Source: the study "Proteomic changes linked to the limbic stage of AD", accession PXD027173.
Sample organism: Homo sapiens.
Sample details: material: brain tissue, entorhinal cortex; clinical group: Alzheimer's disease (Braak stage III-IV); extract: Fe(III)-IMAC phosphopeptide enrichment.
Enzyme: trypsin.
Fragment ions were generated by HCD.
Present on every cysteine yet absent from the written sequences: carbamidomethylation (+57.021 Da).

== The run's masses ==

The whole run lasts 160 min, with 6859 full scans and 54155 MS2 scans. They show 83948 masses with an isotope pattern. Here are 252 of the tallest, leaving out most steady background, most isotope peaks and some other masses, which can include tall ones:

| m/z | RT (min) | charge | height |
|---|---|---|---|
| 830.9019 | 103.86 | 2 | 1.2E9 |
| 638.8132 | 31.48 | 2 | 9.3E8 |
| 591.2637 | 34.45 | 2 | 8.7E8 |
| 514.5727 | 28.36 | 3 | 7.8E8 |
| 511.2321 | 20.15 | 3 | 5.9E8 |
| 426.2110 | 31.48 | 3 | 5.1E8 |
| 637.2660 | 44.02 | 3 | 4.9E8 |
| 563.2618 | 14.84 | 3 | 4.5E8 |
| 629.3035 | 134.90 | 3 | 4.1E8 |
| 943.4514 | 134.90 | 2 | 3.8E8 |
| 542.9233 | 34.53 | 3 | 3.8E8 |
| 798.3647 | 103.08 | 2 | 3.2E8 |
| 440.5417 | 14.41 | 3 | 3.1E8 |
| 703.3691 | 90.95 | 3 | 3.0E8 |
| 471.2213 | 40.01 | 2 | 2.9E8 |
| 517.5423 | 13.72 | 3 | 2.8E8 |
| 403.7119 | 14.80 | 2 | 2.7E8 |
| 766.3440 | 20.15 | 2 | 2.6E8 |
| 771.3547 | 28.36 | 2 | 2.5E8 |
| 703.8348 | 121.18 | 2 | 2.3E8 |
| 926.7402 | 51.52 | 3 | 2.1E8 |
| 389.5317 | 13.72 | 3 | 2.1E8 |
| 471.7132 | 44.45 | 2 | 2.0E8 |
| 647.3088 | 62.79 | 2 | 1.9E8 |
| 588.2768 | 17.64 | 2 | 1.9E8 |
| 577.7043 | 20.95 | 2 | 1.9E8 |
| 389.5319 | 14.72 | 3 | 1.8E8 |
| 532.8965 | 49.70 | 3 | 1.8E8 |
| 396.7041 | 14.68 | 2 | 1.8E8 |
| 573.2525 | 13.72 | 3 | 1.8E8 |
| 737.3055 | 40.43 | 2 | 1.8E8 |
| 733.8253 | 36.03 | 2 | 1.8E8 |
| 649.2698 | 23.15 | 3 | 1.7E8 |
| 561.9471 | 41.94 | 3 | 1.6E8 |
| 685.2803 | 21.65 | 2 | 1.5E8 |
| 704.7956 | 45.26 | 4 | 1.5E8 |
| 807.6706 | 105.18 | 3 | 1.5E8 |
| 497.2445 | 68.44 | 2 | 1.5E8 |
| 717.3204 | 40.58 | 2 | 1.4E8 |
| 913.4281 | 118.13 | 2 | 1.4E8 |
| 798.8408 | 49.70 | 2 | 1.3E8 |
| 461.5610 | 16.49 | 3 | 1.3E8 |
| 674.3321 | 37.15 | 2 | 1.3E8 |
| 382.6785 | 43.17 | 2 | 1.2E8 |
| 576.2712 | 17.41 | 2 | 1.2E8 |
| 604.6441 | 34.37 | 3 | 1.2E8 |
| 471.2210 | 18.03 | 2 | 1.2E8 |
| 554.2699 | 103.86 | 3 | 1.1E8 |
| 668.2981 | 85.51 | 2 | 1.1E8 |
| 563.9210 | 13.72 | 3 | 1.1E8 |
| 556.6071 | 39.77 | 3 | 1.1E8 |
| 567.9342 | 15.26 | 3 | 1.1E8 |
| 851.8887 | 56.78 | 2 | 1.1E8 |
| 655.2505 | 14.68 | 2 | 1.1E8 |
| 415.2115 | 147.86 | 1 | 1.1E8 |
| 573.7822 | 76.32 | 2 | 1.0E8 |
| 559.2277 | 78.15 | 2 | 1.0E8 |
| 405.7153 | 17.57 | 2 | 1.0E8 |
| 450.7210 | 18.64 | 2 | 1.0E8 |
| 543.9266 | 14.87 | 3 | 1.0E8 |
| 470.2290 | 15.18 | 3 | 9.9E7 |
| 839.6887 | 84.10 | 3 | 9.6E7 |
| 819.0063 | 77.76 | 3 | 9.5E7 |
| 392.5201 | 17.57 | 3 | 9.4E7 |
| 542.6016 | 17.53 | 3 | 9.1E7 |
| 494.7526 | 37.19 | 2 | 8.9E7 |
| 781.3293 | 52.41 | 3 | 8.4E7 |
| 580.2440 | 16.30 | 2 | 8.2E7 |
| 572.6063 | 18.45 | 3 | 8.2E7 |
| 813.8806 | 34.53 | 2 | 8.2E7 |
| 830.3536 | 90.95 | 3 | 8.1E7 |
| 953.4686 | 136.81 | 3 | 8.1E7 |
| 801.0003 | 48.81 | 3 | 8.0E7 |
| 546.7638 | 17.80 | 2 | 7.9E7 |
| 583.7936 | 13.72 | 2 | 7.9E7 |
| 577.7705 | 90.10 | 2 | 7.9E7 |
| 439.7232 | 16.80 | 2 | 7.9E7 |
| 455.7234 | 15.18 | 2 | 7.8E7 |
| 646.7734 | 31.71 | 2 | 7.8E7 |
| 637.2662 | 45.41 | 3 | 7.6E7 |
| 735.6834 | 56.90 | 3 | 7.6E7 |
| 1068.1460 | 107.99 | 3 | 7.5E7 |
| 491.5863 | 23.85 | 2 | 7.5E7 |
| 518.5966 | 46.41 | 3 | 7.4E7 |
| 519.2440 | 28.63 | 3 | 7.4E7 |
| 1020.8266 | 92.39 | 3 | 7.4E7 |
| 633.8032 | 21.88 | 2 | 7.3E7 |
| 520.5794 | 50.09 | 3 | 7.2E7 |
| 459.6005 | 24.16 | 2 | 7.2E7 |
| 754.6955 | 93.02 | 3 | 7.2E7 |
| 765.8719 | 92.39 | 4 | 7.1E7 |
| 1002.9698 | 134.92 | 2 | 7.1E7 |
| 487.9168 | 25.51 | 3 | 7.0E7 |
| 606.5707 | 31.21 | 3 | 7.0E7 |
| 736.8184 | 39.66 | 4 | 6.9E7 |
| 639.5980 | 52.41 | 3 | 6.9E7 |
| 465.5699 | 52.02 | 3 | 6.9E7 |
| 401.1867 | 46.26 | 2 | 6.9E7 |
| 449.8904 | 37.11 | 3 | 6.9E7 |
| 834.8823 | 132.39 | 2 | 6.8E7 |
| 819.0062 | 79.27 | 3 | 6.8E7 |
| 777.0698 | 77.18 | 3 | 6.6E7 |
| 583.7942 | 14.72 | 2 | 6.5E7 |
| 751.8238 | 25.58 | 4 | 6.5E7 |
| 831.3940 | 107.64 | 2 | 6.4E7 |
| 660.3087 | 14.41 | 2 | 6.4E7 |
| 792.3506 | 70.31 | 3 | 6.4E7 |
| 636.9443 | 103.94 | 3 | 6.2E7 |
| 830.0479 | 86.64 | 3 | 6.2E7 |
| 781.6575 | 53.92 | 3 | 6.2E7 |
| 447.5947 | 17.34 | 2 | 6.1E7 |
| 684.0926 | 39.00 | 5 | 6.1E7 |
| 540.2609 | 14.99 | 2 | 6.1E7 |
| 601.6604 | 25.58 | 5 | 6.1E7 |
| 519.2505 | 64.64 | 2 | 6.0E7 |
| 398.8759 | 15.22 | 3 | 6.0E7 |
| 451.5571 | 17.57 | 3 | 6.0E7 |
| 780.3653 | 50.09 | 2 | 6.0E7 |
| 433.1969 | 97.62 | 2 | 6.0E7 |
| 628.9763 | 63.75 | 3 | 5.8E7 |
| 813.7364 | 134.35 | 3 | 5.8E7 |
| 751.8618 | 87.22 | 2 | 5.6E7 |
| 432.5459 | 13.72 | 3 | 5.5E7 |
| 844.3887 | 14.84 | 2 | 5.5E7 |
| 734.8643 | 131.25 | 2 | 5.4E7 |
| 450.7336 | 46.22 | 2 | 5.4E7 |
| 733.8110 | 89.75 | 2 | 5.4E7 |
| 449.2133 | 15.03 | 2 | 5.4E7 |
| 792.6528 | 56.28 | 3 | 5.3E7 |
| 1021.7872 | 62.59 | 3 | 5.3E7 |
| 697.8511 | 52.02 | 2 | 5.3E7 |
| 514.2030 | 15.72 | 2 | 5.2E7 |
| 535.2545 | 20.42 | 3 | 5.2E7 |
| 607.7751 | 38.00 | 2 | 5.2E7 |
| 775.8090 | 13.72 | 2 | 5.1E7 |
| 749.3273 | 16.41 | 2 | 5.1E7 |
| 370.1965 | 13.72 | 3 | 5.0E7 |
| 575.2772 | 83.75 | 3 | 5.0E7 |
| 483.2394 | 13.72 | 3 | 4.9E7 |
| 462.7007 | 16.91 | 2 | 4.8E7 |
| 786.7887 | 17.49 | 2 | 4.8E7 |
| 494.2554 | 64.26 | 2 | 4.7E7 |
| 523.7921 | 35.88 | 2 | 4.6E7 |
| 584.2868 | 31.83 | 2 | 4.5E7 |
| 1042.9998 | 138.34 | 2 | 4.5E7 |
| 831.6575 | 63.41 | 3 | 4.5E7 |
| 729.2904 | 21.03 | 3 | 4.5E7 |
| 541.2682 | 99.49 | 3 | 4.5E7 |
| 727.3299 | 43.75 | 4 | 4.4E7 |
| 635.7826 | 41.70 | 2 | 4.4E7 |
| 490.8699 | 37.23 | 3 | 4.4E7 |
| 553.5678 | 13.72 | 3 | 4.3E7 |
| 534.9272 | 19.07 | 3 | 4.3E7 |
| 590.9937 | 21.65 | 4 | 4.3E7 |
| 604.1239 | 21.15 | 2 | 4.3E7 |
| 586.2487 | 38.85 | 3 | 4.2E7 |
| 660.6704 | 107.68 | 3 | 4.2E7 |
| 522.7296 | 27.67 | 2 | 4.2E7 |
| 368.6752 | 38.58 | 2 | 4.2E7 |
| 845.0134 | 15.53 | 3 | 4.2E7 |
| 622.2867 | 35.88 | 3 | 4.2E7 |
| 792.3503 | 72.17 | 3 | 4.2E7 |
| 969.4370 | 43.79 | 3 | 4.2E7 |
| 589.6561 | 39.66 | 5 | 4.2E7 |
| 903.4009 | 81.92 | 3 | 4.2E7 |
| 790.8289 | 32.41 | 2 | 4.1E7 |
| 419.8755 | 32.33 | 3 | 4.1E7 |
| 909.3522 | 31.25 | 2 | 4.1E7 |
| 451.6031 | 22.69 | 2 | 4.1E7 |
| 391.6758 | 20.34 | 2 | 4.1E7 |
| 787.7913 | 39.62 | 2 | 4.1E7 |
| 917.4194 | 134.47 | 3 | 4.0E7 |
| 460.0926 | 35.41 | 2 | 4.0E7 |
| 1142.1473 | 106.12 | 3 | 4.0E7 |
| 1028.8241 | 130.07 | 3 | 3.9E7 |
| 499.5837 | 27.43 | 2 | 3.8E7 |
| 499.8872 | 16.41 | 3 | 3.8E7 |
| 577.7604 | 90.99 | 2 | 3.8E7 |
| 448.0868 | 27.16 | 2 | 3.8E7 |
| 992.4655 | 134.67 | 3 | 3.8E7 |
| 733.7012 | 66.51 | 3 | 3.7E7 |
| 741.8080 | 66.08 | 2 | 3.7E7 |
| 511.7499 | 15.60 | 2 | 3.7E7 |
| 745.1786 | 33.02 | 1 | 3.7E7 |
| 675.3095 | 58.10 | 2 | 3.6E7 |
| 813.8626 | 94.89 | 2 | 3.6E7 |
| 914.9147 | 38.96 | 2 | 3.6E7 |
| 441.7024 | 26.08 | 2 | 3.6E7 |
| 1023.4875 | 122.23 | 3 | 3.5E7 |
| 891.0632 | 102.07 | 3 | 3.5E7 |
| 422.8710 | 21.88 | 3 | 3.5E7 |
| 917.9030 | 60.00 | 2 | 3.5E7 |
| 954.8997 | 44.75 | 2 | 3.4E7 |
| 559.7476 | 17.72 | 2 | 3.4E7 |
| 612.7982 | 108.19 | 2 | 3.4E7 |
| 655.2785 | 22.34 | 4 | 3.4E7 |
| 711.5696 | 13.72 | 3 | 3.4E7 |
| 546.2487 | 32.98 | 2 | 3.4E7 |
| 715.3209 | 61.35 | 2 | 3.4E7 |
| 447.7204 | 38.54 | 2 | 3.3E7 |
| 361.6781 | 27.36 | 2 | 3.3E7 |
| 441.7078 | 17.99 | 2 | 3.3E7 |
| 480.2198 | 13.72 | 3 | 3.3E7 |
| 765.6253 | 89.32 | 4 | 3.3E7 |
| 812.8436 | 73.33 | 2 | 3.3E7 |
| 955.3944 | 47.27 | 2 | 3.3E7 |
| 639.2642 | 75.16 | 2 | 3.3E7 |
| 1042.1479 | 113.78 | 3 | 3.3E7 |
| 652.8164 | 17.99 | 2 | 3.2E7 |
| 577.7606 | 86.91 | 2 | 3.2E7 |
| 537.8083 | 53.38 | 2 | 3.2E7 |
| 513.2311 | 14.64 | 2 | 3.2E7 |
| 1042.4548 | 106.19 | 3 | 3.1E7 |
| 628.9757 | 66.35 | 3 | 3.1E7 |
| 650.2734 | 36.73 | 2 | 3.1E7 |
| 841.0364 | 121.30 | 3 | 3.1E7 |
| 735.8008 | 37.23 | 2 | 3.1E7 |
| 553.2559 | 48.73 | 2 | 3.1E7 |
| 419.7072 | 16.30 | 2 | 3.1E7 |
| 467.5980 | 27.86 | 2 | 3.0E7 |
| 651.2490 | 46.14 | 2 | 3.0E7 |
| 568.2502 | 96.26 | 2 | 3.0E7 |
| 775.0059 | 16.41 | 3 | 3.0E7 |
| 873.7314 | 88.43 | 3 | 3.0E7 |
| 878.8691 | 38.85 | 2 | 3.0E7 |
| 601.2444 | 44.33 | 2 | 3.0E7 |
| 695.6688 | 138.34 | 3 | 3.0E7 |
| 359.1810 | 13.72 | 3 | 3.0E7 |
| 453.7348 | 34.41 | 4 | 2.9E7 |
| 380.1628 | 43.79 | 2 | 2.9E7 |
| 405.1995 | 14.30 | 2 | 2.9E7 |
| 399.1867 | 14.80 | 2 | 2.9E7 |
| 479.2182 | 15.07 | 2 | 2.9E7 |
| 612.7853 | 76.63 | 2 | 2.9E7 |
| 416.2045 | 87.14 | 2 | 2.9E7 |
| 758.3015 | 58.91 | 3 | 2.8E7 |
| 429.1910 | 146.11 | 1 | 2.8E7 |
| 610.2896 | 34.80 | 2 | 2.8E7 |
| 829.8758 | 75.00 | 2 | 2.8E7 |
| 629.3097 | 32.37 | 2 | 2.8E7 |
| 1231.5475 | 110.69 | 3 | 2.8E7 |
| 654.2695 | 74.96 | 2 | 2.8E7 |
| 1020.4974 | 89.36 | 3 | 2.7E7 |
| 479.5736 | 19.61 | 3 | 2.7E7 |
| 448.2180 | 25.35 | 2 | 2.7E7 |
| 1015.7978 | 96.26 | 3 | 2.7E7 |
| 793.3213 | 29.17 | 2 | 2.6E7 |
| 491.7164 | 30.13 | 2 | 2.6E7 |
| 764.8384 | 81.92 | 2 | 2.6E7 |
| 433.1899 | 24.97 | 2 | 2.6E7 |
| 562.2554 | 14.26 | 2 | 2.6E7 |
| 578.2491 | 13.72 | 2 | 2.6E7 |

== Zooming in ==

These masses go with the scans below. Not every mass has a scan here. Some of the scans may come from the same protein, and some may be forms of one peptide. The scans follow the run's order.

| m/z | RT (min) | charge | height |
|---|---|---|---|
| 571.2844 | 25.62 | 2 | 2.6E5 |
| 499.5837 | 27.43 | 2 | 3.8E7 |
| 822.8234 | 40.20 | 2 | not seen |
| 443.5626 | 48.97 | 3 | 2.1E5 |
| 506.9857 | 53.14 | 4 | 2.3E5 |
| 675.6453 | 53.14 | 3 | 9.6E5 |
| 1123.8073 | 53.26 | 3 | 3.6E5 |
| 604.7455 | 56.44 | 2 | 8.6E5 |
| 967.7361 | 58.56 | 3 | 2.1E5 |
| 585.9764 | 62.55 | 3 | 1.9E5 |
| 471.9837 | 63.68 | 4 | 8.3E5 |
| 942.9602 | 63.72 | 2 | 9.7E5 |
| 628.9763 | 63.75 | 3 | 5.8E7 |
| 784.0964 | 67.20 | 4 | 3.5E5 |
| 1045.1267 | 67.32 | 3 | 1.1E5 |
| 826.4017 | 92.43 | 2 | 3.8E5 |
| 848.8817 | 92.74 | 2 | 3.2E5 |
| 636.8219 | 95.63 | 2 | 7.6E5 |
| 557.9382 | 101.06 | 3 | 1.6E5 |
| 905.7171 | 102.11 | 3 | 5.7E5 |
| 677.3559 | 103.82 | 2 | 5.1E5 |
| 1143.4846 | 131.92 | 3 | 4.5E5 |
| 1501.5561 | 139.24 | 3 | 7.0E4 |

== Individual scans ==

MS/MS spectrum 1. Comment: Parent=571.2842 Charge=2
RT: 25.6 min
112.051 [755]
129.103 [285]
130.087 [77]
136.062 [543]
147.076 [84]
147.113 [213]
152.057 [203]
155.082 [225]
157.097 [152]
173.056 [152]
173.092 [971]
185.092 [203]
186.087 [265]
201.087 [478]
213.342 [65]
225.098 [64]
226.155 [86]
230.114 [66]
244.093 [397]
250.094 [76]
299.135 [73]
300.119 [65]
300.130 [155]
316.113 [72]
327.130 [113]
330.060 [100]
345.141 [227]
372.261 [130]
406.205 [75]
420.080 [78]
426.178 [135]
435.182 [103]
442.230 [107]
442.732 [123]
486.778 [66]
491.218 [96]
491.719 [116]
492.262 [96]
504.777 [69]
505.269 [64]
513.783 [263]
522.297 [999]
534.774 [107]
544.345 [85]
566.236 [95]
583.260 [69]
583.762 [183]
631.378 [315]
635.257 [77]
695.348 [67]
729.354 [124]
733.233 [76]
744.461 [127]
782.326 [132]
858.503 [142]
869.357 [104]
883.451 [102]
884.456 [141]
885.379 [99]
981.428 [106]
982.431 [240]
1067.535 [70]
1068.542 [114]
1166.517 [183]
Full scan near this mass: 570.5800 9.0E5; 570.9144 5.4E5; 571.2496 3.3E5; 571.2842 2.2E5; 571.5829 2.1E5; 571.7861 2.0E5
Labelled peaks: 147.113 y1; 729.354 y6; 186.087 b2; 300.130 b3; 129.103 y1-H2O; 130.087 y1-NH3; 544.345 y5-H3PO4; 631.378 y6-H3PO4; 744.461 y7-H3PO4; 858.503 y8-H3PO4; 486.778 y9-H3PO4++; 522.297 p-H3PO4++
Proposed sequence: ANNLSSLS[Phospho]KK [tentative]; alternatively ANNLSS[Phospho]LSKK [tentative]; alternatively ANNLS[Phospho]SLSKK [doubtful]
Protein: Vesicle-trafficking protein SEC22b (SEC22B, O75396)

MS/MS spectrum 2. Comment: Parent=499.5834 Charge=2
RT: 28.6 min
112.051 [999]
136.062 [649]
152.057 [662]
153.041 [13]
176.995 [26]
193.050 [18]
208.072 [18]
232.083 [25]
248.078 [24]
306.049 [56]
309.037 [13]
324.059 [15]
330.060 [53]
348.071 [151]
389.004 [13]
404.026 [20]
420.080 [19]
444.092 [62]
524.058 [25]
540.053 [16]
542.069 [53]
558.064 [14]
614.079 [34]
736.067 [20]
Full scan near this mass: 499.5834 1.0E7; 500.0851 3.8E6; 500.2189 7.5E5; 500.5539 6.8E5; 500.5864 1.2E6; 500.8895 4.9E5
Labelled peaks: nothing assigned
Proposed sequence: none found

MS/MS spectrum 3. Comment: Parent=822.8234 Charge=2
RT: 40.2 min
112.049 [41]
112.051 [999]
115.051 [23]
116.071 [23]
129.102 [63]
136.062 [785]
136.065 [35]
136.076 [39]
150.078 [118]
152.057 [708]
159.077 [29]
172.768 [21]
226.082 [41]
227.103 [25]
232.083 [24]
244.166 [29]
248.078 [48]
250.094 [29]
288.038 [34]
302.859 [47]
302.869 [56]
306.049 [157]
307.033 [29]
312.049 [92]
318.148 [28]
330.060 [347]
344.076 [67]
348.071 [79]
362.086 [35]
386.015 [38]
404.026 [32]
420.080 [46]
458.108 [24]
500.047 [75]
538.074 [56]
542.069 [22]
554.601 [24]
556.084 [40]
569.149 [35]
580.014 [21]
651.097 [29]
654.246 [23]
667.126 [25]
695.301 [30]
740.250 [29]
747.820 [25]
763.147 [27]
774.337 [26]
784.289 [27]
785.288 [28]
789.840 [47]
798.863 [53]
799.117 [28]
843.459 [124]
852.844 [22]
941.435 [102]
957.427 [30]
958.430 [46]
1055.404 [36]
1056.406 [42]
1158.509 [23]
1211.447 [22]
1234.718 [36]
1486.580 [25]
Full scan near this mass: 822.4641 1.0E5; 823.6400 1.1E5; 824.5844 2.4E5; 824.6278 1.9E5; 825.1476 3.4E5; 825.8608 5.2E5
Labelled peaks: 116.071 y1; 784.289 y6; 1055.404 y9; 1486.580 y14; 159.077 b2; 227.103 y2-H2O; 957.427 y9-H3PO4; 1056.406 y9 iso1
Proposed sequence: SASSGAEGDVS[Phospho]SEREP [tentative]; alternatively SASSGAEGDVSS[Phospho]EREP [tentative]
Protein: D-aminoacyl-tRNA deacylase 1 (DTD1, Q8TEA8)

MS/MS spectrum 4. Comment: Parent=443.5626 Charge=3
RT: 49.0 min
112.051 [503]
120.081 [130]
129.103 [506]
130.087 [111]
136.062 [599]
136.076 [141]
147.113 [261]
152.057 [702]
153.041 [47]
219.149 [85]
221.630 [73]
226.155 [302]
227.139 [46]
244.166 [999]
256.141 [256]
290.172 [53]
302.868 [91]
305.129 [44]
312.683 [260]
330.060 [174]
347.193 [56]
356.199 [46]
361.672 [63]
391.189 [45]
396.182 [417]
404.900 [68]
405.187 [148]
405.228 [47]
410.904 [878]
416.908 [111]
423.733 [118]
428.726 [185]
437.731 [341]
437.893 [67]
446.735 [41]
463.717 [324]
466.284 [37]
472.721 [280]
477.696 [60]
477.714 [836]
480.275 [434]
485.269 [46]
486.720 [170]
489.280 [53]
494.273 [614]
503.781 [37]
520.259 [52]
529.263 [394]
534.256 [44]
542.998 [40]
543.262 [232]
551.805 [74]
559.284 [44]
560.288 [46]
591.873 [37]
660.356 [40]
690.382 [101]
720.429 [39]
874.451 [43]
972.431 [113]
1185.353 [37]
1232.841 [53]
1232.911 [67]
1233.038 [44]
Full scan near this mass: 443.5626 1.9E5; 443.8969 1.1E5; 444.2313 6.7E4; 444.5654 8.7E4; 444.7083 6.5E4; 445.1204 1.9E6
Labelled peaks: 147.113 y1; 244.166 y2; 720.429 y6; 221.630 b3++; 305.129 b4++; 361.672 b5++; 405.187 b6++; 972.431 b7; 486.720 b7++; 543.262 b8++; 129.103 y1-H2O; 130.087 y1-NH3; 226.155 y2-H2O; 227.139 y2-NH3; 256.141 b4-H3PO4++; 312.683 b5-H3PO4++; 356.199 b6-H3PO4++; 396.182 b6-H2O++; 874.451 b7-H3PO4; 437.731 b7-H3PO4++; 477.714 b7-H2O++; 494.273 b8-H3PO4++; 534.256 b8-H2O++; 410.904 p-H3PO4+++; 136.076 Y immonium
Proposed sequence: RRES[Phospho]LSYIPK [confident]
Protein: Pleckstrin homology domain-containing family G member 3 (PLEKHG3, A1L390)

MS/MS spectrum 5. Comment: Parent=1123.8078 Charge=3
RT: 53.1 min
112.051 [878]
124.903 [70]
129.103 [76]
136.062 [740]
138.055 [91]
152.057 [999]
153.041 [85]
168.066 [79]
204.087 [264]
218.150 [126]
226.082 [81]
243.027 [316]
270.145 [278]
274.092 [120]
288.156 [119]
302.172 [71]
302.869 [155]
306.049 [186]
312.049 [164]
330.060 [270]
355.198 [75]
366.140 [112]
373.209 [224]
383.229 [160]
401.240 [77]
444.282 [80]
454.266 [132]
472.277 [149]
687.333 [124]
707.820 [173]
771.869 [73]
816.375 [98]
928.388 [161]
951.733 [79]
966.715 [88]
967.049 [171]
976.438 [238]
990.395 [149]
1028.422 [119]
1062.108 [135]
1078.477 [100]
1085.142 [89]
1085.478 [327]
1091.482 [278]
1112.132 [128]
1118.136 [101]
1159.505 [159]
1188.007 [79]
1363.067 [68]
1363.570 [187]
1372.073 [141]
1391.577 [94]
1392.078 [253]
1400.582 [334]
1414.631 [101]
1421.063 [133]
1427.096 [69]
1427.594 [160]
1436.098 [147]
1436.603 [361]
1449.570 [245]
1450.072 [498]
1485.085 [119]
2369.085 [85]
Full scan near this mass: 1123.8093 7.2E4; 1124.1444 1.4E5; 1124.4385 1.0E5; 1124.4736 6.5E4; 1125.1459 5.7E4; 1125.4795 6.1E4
Labelled peaks: 218.150 y2; 687.333 y6; 816.375 y7; 1414.631 y12; 707.820 y12++; 771.869 y13++; 1188.007 y20++; 1421.063 y24++; 1449.570 y25++; 1485.085 y26++; 288.156 b3; 401.240 b4; 472.277 b5; 129.103 y1-H2O; 1372.073 y24-H3PO4++; 1400.582 y25-H3PO4++; 1436.098 y26-H3PO4++; 270.145 b3-H2O; 383.229 b4-H2O; 454.266 b5-H2O; 444.282 a5; 1118.136 p-NH3+++; 302.172 internal-STL; 355.198 internal-KPE; 373.209 internal-STLA; 1436.603 y26-H3PO4++ iso1; 1450.072 y25++ iso1
Proposed sequence: VSTLAGPS[Phospho]SDDENEEESKPEKEDEPQEDAK [tentative]; alternatively VSTLAGPSS[Phospho]DDENEEESKPEKEDEPQEDAK [doubtful]; alternatively VSTLAGPSSDDENEEES[Phospho]KPEKEDEPQEDAK [doubtful]
Protein: E3 ubiquitin-protein ligase HECTD1 (HECTD1, Q9ULT8)

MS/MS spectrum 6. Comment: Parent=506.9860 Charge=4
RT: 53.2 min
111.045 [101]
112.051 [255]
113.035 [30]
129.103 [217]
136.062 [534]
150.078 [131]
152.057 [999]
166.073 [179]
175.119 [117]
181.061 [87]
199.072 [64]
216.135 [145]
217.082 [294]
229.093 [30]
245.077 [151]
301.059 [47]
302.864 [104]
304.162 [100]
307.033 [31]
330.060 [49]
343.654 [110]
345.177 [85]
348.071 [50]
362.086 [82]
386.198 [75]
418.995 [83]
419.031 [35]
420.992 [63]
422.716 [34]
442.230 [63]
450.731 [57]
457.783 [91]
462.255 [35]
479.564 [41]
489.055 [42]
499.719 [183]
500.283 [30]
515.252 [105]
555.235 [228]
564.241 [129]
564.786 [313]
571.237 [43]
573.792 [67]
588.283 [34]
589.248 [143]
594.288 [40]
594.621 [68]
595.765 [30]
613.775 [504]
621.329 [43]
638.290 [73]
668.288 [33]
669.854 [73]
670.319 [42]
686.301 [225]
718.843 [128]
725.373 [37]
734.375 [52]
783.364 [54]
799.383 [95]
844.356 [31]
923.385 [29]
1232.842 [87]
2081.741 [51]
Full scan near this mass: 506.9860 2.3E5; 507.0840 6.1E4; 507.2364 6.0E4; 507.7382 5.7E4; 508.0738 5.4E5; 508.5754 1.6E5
Labelled peaks: 175.119 y1; 304.162 y2; 499.719 y7++; 564.241 y8++; 613.775 y9++; 670.319 y10++; 718.843 y11++; 479.564 y11+++; 783.364 y12++; 594.288 y14+++; 245.077 b2; 589.248 b5; 686.301 b6; 343.654 b6++; 799.383 b7; 450.731 y7-H3PO4++; 515.252 y8-H3PO4++; 555.235 y8-H2O++; 564.786 y9-H3PO4++; 621.329 y10-H3PO4++; 669.854 y11-H3PO4++; 734.375 y12-H3PO4++; 571.237 b5-H2O; 668.288 b6-H2O; 217.082 a2; 216.135 internal-SK; 345.177 internal-ESK; 442.230 internal-SKEP; 594.621 y14+++ iso1
Proposed sequence: DESKEPIVEVRT[Phospho]EEER [confident]
Protein: Neural cell adhesion molecule 1 (NCAM1, P13591)

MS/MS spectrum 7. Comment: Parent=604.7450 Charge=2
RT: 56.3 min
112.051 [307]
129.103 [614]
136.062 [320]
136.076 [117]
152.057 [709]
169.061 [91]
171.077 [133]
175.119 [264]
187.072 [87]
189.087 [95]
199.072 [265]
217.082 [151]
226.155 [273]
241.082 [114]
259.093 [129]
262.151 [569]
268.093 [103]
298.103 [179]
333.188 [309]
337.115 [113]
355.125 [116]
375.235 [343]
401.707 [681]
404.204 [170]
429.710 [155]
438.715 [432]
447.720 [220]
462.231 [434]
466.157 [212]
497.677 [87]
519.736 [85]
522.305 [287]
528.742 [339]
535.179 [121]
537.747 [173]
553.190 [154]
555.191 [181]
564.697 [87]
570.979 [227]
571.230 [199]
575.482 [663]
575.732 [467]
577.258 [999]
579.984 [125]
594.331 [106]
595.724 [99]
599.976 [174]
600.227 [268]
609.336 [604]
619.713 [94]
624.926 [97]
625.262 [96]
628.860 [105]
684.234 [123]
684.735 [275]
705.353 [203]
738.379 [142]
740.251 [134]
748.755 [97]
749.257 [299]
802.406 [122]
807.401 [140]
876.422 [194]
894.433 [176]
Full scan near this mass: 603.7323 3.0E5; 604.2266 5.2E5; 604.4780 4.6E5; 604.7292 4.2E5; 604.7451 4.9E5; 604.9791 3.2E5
Labelled peaks: 175.119 y1; 262.151 y2; 375.235 y3; 522.305 y4; 609.336 y5; 738.379 y6; 217.082 b2; 807.401 y7-H3PO4; 404.204 y7-H3PO4++; 894.433 y8-H3PO4; 447.720 y8-H3PO4++; 199.072 b2-H2O; 189.087 a2
Proposed sequence: ESSS[Phospho]ESFISR [confident]
Protein: Rabankyrin-5 (ANKFY1, Q9P2R3)

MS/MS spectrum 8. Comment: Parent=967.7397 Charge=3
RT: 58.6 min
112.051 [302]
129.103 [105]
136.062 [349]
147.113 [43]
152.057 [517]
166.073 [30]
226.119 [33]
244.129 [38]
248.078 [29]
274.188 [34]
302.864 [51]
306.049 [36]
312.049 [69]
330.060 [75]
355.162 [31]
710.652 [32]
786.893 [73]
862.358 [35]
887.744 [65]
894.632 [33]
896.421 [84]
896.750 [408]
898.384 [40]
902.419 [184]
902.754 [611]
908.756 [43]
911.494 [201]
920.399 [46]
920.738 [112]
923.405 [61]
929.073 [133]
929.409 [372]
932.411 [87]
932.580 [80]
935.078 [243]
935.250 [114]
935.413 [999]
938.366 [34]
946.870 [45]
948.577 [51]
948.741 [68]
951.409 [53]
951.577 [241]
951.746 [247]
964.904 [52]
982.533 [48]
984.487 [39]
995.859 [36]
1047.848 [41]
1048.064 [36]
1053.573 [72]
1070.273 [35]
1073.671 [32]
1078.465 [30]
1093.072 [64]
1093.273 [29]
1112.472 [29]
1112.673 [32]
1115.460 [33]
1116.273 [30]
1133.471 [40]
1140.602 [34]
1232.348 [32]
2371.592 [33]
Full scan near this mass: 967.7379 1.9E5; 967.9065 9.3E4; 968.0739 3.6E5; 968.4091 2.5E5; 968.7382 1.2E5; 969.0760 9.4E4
Labelled peaks: 274.188 y2; 911.494 y8; 982.533 y9; 1053.573 y10; 1140.602 y11; 862.358 b8; 995.859 b18++; 786.893 y15-H3PO4++; 1133.471 b11-H3PO4; 946.870 b18-H3PO4++; 935.078 p-H3PO4+++
Proposed sequence: SRDESASETST[Phospho]PS[Phospho]EHSAAPSPQVEVR [doubtful]; alternatively S[Phospho]RDESASETSTPS[Phospho]EHSAAPSPQVEVR [doubtful]; alternatively SRDESASETS[Phospho]TPS[Phospho]EHSAAPSPQVEVR [doubtful]; alternatively SRDESASET[Phospho]STPS[Phospho]EHSAAPSPQVEVR [doubtful]
Protein: Unconventional myosin-XVIIIa (MYO18A, Q92614), if the peptide is right

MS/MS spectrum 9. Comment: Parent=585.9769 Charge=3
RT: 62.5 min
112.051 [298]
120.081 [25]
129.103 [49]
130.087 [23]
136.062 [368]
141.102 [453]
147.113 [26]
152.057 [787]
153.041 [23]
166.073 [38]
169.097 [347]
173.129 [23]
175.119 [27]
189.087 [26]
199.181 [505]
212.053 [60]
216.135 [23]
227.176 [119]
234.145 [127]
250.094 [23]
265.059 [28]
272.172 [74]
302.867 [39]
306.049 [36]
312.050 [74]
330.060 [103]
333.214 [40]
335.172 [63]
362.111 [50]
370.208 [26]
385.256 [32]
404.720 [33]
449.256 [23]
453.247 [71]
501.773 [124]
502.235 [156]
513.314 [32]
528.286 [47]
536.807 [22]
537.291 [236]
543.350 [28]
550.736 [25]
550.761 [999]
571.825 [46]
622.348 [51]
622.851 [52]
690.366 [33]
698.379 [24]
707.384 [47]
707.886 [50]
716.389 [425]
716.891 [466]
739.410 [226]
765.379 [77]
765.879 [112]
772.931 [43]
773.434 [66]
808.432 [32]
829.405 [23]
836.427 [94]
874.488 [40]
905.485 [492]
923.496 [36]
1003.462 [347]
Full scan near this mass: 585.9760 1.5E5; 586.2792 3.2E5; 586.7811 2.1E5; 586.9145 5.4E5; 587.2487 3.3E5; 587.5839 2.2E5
Labelled peaks: 147.113 y1; 234.145 y2; 333.214 y3; 543.350 y5; 773.434 y7; 874.488 y8; 765.379 y14++; 227.176 b2; 129.103 y1-H2O; 130.087 y1-NH3; 216.135 y2-H2O; 571.825 y11-H3PO4++; 622.348 y12-H3PO4++; 716.389 y14-H3PO4++; 772.931 y15-H3PO4++; 199.181 a2; 622.851 y12-H3PO4++ iso1; 716.891 y14-H3PO4++ iso1; 765.879 y14++ iso1
Proposed sequence: IISTTAS[Phospho]KTETPIVSK [fairly confident]; alternatively IISTT[Phospho]ASKTETPIVSK [doubtful]
Protein: Vesicle-associated membrane protein-associated protein B/C (VAPB, O95292)

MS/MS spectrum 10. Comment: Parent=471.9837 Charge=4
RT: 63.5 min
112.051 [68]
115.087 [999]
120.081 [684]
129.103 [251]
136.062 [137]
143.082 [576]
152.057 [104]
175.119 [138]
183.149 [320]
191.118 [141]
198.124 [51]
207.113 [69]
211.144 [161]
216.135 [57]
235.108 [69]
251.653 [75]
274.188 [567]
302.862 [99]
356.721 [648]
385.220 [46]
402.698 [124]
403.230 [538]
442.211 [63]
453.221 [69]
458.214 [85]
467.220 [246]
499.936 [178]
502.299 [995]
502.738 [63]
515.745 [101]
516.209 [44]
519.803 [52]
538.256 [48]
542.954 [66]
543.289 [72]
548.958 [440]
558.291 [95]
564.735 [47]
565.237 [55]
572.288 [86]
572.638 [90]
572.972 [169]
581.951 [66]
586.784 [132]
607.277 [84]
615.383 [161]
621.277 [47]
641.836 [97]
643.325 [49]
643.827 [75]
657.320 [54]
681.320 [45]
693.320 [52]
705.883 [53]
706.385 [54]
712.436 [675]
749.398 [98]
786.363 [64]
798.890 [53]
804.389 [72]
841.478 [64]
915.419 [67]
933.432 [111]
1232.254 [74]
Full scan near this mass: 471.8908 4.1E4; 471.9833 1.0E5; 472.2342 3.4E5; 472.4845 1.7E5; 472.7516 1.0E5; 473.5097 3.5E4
Labelled peaks: 175.119 y1; 274.188 y2; 403.230 y3; 502.299 y4; 251.653 y4++; 615.383 y5; 712.436 y6; 356.721 y6++; 841.478 y7; 143.082 b2; 385.220 y3-H2O; 519.803 y9-H3PO4++; 641.836 y11-H3PO4++; 705.883 y12-H3PO4++; 749.398 y13-H3PO4++; 538.256 b10-H3PO4++; 586.784 b11-H3PO4++; 643.325 b12-H3PO4++; 115.087 a2; 183.149 internal-PI-CO; 198.124 internal-SK-H2O; 207.113 internal-FS-CO; 211.144 internal-PI; 216.135 internal-SK; 235.108 internal-FS; 120.081 F immonium; 643.827 b12-H3PO4++ iso1; 706.385 y12-H3PO4++ iso1
Proposed sequence: AAFSKDES[Phospho]KEPIVEVR [confident]
Protein: Neural cell adhesion molecule 1 (NCAM1, P13591)

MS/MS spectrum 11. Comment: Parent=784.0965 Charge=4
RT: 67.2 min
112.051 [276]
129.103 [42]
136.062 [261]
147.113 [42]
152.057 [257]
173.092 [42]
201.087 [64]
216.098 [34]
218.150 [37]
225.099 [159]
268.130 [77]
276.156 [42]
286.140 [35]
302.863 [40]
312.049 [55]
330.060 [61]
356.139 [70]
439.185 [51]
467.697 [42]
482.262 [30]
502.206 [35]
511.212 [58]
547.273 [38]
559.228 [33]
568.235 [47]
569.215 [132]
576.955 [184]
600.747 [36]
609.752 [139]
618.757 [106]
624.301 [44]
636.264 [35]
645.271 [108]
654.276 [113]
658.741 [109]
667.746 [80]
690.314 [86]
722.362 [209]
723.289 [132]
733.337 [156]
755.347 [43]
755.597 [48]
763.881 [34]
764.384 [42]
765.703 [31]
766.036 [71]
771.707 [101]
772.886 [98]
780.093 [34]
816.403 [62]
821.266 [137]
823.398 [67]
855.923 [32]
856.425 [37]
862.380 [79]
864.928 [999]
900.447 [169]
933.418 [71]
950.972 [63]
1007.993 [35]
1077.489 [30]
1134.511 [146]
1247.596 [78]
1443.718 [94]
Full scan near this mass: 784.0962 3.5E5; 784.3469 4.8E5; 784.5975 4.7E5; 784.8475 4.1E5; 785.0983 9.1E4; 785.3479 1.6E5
Labelled peaks: 147.113 y1; 276.156 y2; 690.314 y6; 1077.489 y10; 1134.511 y11; 1247.596 y12; 624.301 y12++; 1443.718 y14; 722.362 y14++; 772.886 y15++; 816.403 y16++; 864.928 y17++; 576.955 y17+++; 900.447 y18++; 950.972 y19++; 1007.993 y20++; 771.707 y24+++; 225.099 b2; 356.139 b3; 821.266 b8; 667.746 b14++; 129.103 y1-H2O; 763.881 y15-H2O++; 855.923 y17-H2O++; 569.215 b6-H3PO4; 723.289 b8-H3PO4; 439.185 b10-H3PO4++; 467.697 b11-H3PO4++; 511.212 b12-H3PO4++; 568.235 b13-H3PO4++; 618.757 b14-H3PO4++; 658.741 b14-H2O++; 654.276 b15-H3PO4++; 173.092 internal-TA; 216.098 internal-NT; 268.130 internal-PST-H2O; 286.140 internal-PST; 482.262 internal-PSTPV; 764.384 y15-H2O++ iso1; 856.425 y17-H2O++ iso1
Proposed sequence: SHMSGS[Phospho]PGPGGSNTAPSTPVIGGSDKPGMEEK [fairly confident]; alternatively SHMS[Phospho]GSPGPGGSNTAPSTPVIGGSDKPGMEEK [doubtful]
Protein: Extended synaptotagmin-2 (ESYT2, A0FGR8)

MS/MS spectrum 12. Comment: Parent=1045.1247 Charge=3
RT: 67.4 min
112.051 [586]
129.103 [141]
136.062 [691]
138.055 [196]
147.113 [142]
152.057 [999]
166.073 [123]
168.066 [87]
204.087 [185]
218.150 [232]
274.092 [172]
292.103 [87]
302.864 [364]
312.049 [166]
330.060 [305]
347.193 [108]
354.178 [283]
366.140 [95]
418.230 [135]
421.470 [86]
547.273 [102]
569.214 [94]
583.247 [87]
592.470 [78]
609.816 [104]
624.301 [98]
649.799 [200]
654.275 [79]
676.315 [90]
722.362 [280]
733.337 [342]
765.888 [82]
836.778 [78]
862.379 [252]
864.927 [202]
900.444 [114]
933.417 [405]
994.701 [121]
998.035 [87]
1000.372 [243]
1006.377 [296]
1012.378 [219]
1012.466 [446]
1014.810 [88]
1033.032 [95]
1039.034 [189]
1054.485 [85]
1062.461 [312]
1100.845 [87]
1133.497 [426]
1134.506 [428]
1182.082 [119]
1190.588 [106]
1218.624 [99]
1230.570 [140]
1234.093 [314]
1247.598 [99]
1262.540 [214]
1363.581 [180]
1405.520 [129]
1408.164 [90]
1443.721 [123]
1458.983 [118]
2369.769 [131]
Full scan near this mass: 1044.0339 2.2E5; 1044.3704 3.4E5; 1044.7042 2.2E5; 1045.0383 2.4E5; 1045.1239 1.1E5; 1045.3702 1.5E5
Same neutral mass as scan 11, at another charge and at about the same time. A modification may sit on another residue here, which would move the fragments between the two sites. Recurring here: that scan's y1, y11, y12, y12++, y14, y14++, y17++ and y18++.
Labelled peaks: 147.113 y1; 1134.506 y11; 1247.598 y12; 624.301 y12++; 1443.721 y14; 722.362 y14++; 864.927 y17++; 900.444 y18++; 1234.093 y26++; 1405.520 b15; 129.103 y1-H2O; 1230.570 y12-NH3; 569.214 b6-H3PO4; 654.275 b15-H3PO4++; 1262.540 b27-NH3++; 1012.466 p-H3PO4+++
Proposed sequence: S[Phospho]HMSGSPGPGGSNTAPSTPVIGGSDKPGMEEK [fairly confident]
Protein: Extended synaptotagmin-2 (ESYT2, A0FGR8)

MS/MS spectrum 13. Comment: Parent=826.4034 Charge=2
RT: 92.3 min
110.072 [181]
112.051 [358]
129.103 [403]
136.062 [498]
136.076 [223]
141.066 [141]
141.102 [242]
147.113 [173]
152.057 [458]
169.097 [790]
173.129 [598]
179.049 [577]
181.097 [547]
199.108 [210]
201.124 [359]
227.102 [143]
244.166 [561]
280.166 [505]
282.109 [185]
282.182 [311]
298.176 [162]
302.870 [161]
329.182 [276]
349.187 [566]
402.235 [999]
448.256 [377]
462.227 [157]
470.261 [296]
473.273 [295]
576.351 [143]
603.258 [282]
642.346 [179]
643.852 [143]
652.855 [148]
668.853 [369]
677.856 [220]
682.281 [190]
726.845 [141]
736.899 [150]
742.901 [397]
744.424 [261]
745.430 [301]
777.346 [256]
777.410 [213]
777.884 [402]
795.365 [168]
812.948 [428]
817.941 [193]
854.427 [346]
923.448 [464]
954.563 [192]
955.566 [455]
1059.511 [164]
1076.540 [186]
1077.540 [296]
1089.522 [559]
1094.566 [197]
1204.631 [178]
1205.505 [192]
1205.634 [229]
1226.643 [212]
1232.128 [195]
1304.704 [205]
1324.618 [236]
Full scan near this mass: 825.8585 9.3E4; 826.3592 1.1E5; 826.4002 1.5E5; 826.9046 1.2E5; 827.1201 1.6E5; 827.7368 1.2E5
Labelled peaks: 147.113 y1; 402.235 y4; 473.273 y5; 744.424 y8; 954.563 y10; 201.124 b2; 329.182 b3; 129.103 y1-H2O; 173.129 a2; 777.410 p-H3PO4++
Proposed sequence: TVQS[Phospho]N[Deamidated]SPISALAPTGK [leaning]
Protein: Vesicle-associated membrane protein-associated protein B/C (VAPB, O95292), if the peptide is right

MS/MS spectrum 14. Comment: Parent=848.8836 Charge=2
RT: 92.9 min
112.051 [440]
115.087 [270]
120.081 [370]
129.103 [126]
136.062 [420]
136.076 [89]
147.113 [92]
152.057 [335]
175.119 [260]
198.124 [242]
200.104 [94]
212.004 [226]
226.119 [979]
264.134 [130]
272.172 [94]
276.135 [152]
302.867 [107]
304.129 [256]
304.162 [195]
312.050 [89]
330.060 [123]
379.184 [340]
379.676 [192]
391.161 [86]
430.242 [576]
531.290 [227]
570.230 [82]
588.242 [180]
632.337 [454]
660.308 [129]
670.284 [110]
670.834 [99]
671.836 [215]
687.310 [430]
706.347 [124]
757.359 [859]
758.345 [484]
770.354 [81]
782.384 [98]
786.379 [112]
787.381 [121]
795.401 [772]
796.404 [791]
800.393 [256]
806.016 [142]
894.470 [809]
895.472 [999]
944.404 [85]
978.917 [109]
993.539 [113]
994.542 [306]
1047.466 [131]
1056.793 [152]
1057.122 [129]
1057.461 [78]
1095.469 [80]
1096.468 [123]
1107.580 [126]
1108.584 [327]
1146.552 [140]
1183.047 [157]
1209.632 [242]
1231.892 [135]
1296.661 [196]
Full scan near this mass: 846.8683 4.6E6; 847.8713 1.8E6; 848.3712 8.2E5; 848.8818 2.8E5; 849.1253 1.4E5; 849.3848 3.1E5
Labelled peaks: 175.119 y1; 430.242 y4; 531.290 y5; 632.337 y6; 795.401 y7; 894.470 y8; 993.539 y9; 1107.580 y10; 304.129 b3-H2O; 391.161 b4-H3PO4; 120.081 F immonium; 136.076 Y immonium; 796.404 y7 iso1
Proposed sequence: SSFS[Phospho]TNVVYTTPGTR [tentative]; alternatively SS[Phospho]FSTNVVYTTPGTR [doubtful]; alternatively S[Phospho]SFSTNVVYTTPGTR [doubtful]; alternatively SSFST[Phospho]NVVYTTPGTR [doubtful]
Protein: Adenylate cyclase type 1 (ADCY1, Q08828)

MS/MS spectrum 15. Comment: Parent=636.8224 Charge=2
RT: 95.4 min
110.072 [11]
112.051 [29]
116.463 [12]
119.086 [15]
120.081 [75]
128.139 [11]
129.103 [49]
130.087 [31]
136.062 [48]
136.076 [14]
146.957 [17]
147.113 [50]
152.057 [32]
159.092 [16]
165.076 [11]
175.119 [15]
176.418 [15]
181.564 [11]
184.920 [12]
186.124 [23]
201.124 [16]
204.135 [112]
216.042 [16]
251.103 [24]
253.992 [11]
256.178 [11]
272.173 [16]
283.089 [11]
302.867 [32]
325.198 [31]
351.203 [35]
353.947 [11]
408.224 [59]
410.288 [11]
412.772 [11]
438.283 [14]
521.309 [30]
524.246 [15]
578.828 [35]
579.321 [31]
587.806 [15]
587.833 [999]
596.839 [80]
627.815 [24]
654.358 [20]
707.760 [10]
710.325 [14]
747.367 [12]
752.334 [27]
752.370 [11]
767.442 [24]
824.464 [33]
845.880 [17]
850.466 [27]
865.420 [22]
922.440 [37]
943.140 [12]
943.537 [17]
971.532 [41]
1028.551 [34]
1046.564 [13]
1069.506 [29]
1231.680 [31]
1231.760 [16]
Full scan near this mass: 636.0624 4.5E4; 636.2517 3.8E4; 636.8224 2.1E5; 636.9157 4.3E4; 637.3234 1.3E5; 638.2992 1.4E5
Labelled peaks: 147.113 y1; 204.135 y2; 351.203 y3; 408.224 y4; 521.309 y5; 850.466 y8; 256.178 b2; 752.334 b6; 865.420 b7; 922.440 b8; 1069.506 b9; 129.103 y1-H2O; 130.087 y1-NH3; 186.124 y2-H2O; 325.198 b3-H3PO4; 438.283 b4-H3PO4; 654.358 b6-H3PO4; 767.442 b7-H3PO4; 824.464 b8-H3PO4; 971.532 b9-H3PO4; 1028.551 b10-H3PO4; 587.833 p-H3PO4++; 627.815 p-H2O++; 201.124 internal-LS; 120.081 F immonium
Proposed sequence: RVS[Phospho]LSEIGFGK [confident]
Protein: Cyclin-dependent kinase 16 (CDK16, Q00536)

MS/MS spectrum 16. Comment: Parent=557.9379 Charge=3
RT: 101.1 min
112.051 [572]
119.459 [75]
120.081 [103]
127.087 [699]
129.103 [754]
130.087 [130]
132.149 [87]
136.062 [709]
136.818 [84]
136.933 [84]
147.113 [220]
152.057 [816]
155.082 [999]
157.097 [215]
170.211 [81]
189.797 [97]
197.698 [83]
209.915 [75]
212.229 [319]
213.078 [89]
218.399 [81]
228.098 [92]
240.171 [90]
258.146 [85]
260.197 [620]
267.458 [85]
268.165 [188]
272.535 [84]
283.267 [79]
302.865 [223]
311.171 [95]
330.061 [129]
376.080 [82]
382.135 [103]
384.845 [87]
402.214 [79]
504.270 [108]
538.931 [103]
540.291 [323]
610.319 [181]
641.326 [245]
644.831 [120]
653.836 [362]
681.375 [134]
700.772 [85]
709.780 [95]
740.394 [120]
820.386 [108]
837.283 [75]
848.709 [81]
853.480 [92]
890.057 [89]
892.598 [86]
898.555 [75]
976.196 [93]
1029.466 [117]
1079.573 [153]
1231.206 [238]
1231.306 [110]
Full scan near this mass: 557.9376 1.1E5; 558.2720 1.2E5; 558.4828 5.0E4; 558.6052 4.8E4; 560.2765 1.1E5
Labelled peaks: 147.113 y1; 260.197 y2; 504.270 y4; 641.326 y5; 740.394 y6; 853.480 y7; 1079.573 y9; 540.291 y9++; 538.931 y14+++; 155.082 b2; 268.165 b3; 129.103 y1-H2O; 130.087 y1-NH3; 610.319 y11-H3PO4++; 653.836 y12-H3PO4++; 127.087 a2; 240.171 a3; 382.135 internal-HED
Proposed sequence: GPLSS[Phospho]APEIVHEDLK [fairly confident]; alternatively GPLS[Phospho]SAPEIVHEDLK [doubtful]
Protein: Cyclin-dependent kinase 16 (CDK16, Q00536)

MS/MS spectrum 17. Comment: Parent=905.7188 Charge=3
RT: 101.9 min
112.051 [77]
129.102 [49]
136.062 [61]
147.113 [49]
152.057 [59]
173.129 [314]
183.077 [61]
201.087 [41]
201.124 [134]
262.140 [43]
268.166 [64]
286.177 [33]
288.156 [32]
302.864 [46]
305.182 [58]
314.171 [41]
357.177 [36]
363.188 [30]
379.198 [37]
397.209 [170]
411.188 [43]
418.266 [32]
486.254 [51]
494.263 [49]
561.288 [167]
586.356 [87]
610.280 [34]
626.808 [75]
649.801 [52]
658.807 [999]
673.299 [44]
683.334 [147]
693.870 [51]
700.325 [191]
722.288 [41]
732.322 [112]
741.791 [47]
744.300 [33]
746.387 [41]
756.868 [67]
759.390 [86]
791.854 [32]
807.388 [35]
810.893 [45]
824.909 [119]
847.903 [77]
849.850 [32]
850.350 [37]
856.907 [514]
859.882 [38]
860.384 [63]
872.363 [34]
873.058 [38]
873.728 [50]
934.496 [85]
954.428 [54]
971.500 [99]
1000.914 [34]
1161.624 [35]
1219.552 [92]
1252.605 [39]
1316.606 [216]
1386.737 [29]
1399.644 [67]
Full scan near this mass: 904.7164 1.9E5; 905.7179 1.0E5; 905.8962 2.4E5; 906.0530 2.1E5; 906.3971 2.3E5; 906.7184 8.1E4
Labelled peaks: nothing assigned
Proposed sequence: unassigned

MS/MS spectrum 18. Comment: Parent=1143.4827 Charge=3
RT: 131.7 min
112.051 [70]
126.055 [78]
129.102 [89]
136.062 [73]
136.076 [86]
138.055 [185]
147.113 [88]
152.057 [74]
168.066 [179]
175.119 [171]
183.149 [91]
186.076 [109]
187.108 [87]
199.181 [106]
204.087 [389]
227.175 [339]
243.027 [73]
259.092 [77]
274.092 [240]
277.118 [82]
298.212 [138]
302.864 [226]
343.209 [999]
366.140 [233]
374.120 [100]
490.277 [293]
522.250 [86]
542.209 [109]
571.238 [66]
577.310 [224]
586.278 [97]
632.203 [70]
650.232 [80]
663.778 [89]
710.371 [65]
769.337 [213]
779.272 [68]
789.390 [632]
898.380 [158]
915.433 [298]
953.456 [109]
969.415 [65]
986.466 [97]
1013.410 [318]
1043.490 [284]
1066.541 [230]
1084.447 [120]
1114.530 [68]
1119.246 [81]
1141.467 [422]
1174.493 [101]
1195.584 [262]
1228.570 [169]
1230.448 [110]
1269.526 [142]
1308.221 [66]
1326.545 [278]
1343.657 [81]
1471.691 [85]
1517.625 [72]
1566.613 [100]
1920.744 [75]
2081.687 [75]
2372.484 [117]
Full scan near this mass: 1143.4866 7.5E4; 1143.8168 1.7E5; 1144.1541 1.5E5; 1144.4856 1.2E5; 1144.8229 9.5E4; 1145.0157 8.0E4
Labelled peaks: 175.119 y1; 343.209 y3; 490.277 y4; 577.310 y5; 789.390 y7; 1013.410 y9; 1084.447 y10; 1141.467 y11; 571.238 y11++; 1269.526 y13; 1326.545 y14; 663.778 y14++; 227.175 b2; 298.212 b3; 710.371 b7; 953.456 b9; 1066.541 b10; 1195.584 b11; 1471.691 b13; 915.433 y9-H3PO4; 986.466 y10-H3PO4; 1043.490 y11-H3PO4; 522.250 y11-H3PO4++; 1114.530 y12-H3PO4; 586.278 y13-H3PO4++; 1228.570 y14-H3PO4; 1566.613 y16-H2O; 199.181 a2; 259.092 internal-EE; 277.118 internal-EF; 374.120 internal-EED; 542.209 internal-PGEEE
Proposed sequence: ILAPGEEENLEFEEDEEEGGAGAGS[Phospho]PDSFPAR [confident]
Protein: Axin interactor, dorsalization-associated protein (AIDA, Q96BJ3)

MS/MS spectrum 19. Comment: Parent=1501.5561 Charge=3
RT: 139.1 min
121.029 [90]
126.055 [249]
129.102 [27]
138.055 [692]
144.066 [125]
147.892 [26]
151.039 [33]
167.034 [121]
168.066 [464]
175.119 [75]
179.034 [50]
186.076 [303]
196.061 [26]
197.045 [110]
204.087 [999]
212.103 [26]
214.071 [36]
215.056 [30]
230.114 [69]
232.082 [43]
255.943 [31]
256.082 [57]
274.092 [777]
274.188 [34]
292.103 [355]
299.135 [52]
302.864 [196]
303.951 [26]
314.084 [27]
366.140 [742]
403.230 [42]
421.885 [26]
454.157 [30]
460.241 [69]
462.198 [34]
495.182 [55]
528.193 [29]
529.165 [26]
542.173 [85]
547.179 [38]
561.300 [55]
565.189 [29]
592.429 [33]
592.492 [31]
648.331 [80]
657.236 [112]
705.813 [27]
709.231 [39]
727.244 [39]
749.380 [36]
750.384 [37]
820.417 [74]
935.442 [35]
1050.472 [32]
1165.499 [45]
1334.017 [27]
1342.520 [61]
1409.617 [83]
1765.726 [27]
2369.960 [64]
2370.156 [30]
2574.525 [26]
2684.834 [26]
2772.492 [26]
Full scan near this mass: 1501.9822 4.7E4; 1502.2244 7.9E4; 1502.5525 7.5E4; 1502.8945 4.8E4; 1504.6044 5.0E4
Labelled peaks: 175.119 y1; 274.188 y2; 403.230 y3; 561.300 y5; 648.331 y6; 749.380 y7; 820.417 y8; 935.442 y9; 1050.472 y10; 1165.499 y11; 1409.617 y13; 230.114 b2; 1765.726 y17-NH3; 212.103 b2-H2O; 299.135 b3-H3PO4; 462.198 b4-H3PO4
Proposed sequence: TQS[Phospho]YPTDWSDDESNNPFS[Phospho]STDAN[Deamidated]GDSNPFDDDATSGTEVR [tentative]; alternatively TQS[Phospho]YPTDWSDDESN[Deamidated]NPFS[Phospho]STDANGDSNPFDDDATSGTEVR [doubtful]; alternatively TQS[Phospho]YPTDWSDDESNN[Deamidated]PFS[Phospho]STDANGDSNPFDDDATSGTEVR [doubtful]; alternatively TQS[Phospho]YPTDWSDDESNNPFSSTDANGDS[Phospho]NPFDDDATSGTEVR via the M+1 peak [doubtful]
Protein: Protein kinase C and casein kinase substrate in neurons protein 2 (PACSIN2, Q9UNF0), if the peptide is right

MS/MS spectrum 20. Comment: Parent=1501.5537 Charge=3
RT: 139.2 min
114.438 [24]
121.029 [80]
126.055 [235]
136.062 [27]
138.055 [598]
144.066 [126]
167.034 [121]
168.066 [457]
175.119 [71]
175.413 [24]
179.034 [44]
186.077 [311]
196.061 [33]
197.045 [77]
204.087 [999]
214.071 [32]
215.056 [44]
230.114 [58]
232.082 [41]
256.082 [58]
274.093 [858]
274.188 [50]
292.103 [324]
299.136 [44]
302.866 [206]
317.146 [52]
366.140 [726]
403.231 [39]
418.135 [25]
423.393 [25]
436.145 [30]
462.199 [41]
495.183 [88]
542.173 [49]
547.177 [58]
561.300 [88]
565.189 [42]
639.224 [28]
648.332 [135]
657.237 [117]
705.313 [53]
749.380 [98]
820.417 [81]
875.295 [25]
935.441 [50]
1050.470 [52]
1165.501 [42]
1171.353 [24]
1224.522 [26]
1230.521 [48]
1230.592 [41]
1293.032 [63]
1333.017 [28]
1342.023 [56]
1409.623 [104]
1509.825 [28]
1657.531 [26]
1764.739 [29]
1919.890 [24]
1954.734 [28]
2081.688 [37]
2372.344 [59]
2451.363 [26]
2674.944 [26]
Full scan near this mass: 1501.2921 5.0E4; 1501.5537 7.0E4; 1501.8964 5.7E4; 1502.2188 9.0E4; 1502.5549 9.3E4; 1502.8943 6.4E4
Labelled peaks: 175.119 y1; 274.188 y2; 403.231 y3; 561.300 y5; 648.332 y6; 749.380 y7; 820.417 y8; 935.441 y9; 1050.470 y10; 1165.501 y11; 1409.623 y13; 705.313 y13++; 230.114 b2; 317.146 b3; 1764.739 y17-H3PO4; 1333.017 y25-NH3++; 299.136 b3-H2O; 462.199 b4-H2O
Proposed sequence: TQSYPT[Phospho]DWSDDESNNPFSSTDANGDS[Phospho]NPFDDDATSGTEVR via the M+1 peak [doubtful]; alternatively TQSYPTDWS[Phospho]DDESNNPFSSTDANGDS[Phospho]NPFDDDATSGTEVR via the M+1 peak [doubtful]; alternatively TQS[Phospho]YPTDWSDDESNNPFSSTDANGDS[Phospho]NPFDDDATSGTEVR via the M+1 peak [doubtful]; alternatively TQSYPTDWSDDES[Phospho]NNPFSSTDANGDS[Phospho]NPFDDDATSGTEVR via the M+1 peak [doubtful]
Protein: Protein kinase C and casein kinase substrate in neurons protein 2 (PACSIN2, Q9UNF0), if the peptide is right

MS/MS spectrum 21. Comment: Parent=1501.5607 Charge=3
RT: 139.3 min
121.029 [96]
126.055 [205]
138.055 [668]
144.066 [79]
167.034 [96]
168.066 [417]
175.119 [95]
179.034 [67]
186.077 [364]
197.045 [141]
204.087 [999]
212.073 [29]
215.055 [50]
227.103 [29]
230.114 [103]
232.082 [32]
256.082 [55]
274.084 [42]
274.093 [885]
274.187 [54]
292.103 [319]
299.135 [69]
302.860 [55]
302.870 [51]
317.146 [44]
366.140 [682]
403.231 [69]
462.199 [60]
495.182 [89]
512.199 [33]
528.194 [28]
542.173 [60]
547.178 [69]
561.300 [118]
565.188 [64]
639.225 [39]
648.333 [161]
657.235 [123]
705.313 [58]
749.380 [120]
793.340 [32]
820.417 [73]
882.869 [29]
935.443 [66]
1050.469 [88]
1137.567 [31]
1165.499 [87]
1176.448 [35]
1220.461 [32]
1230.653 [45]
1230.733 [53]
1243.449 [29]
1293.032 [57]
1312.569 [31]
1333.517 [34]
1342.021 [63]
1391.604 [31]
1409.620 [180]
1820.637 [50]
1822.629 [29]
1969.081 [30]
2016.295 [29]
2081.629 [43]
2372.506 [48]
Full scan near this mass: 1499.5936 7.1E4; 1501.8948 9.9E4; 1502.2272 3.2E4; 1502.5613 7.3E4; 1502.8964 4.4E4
Labelled peaks: 175.119 y1; 274.187 y2; 403.231 y3; 561.300 y5; 648.333 y6; 749.380 y7; 820.417 y8; 935.443 y9; 1050.469 y10; 1165.499 y11; 1312.569 y12; 1409.620 y13; 705.313 y13++; 230.114 b2; 317.146 b3; 793.340 b7; 1820.637 b15; 1391.604 y13-H2O; 882.869 y17-H3PO4++; 299.135 b3-H2O; 462.199 b4-H2O
Proposed sequence: TQSYPTDWS[Phospho]DDESNNPFSSTDANGDS[Phospho]NPFDDDATSGTEVR via the M+1 peak [tentative]; alternatively TQSYPTDWSDDES[Phospho]NNPFSSTDANGDS[Phospho]NPFDDDATSGTEVR via the M+1 peak [doubtful]
Protein: Protein kinase C and casein kinase substrate in neurons protein 2 (PACSIN2, Q9UNF0), if the peptide is right

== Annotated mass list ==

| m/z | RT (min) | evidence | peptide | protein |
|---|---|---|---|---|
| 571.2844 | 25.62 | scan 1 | ANNLSSLS[Phospho]KK (site uncertain) | SEC22B |
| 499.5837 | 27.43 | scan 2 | unassigned | - |
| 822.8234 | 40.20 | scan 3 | SASSGAEGDVS[Phospho]SEREP (site uncertain) | DTD1 |
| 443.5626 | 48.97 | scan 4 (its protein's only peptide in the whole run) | RRES[Phospho]LSYIPK | PLEKHG3 (rests on one peptide) |
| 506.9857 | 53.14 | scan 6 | DESKEPIVEVRT[Phospho]EEER | NCAM1 |
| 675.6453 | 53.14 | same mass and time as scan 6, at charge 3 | DESKEPIVEVRT[Phospho]EEER | NCAM1 |
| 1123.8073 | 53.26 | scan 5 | VSTLAGPS[Phospho]SDDENEEESKPEKEDEPQEDAK (site uncertain) | HECTD1 |
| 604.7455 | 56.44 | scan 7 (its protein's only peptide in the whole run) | ESSS[Phospho]ESFISR | ANKFY1 (rests on one peptide) |
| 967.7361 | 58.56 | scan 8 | SRDESASETST[Phospho]PS[Phospho]EHSAAPSPQVEVR (only a guess) | MYO18A, if the peptide is right |
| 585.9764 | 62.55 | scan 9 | IISTTAS[Phospho]KTETPIVSK (site uncertain) | VAPB |
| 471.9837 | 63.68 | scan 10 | AAFSKDES[Phospho]KEPIVEVR | NCAM1 |
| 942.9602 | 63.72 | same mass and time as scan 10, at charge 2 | AAFSKDES[Phospho]KEPIVEVR | NCAM1 |
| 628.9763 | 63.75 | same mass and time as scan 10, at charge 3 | AAFSKDES[Phospho]KEPIVEVR | NCAM1 |
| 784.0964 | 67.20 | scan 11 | SHMSGS[Phospho]PGPGGSNTAPSTPVIGGSDKPGMEEK (site uncertain) | ESYT2 |
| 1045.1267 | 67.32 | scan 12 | S[Phospho]HMSGSPGPGGSNTAPSTPVIGGSDKPGMEEK | ESYT2 |
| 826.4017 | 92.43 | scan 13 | TVQS[Phospho]N[Deamidated]SPISALAPTGK (uncertain) | VAPB, if the peptide is right |
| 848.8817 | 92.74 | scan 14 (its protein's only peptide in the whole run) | SSFS[Phospho]TNVVYTTPGTR (site uncertain) | ADCY1 (rests on one peptide) |
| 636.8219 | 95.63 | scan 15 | RVS[Phospho]LSEIGFGK | CDK16 |
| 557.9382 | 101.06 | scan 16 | GPLSS[Phospho]APEIVHEDLK (site uncertain) | CDK16 |
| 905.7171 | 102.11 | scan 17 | unassigned | - |
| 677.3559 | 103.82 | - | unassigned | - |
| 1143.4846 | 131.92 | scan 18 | ILAPGEEENLEFEEDEEEGGAGAGS[Phospho]PDSFPAR | AIDA |
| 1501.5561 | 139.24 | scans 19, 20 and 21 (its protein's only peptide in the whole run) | TQSYPTDWS[Phospho]DDESNNPFSSTDANGDS[Phospho]NPFDDDATSGTEVR via the M+1 peak (uncertain) | PACSIN2, if the peptide is right (rests on one peptide) |

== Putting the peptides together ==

- Scans 6 and 10: 2 peptides of Neural cell adhesion molecule 1 (NCAM1, P13591). These scans cover residues 777-797 of its 858 residues.
- Scans 15 and 16: 2 peptides of Cyclin-dependent kinase 16 (CDK16, Q00536). These scans cover residues 61-75 and 151-161 of its 496 residues.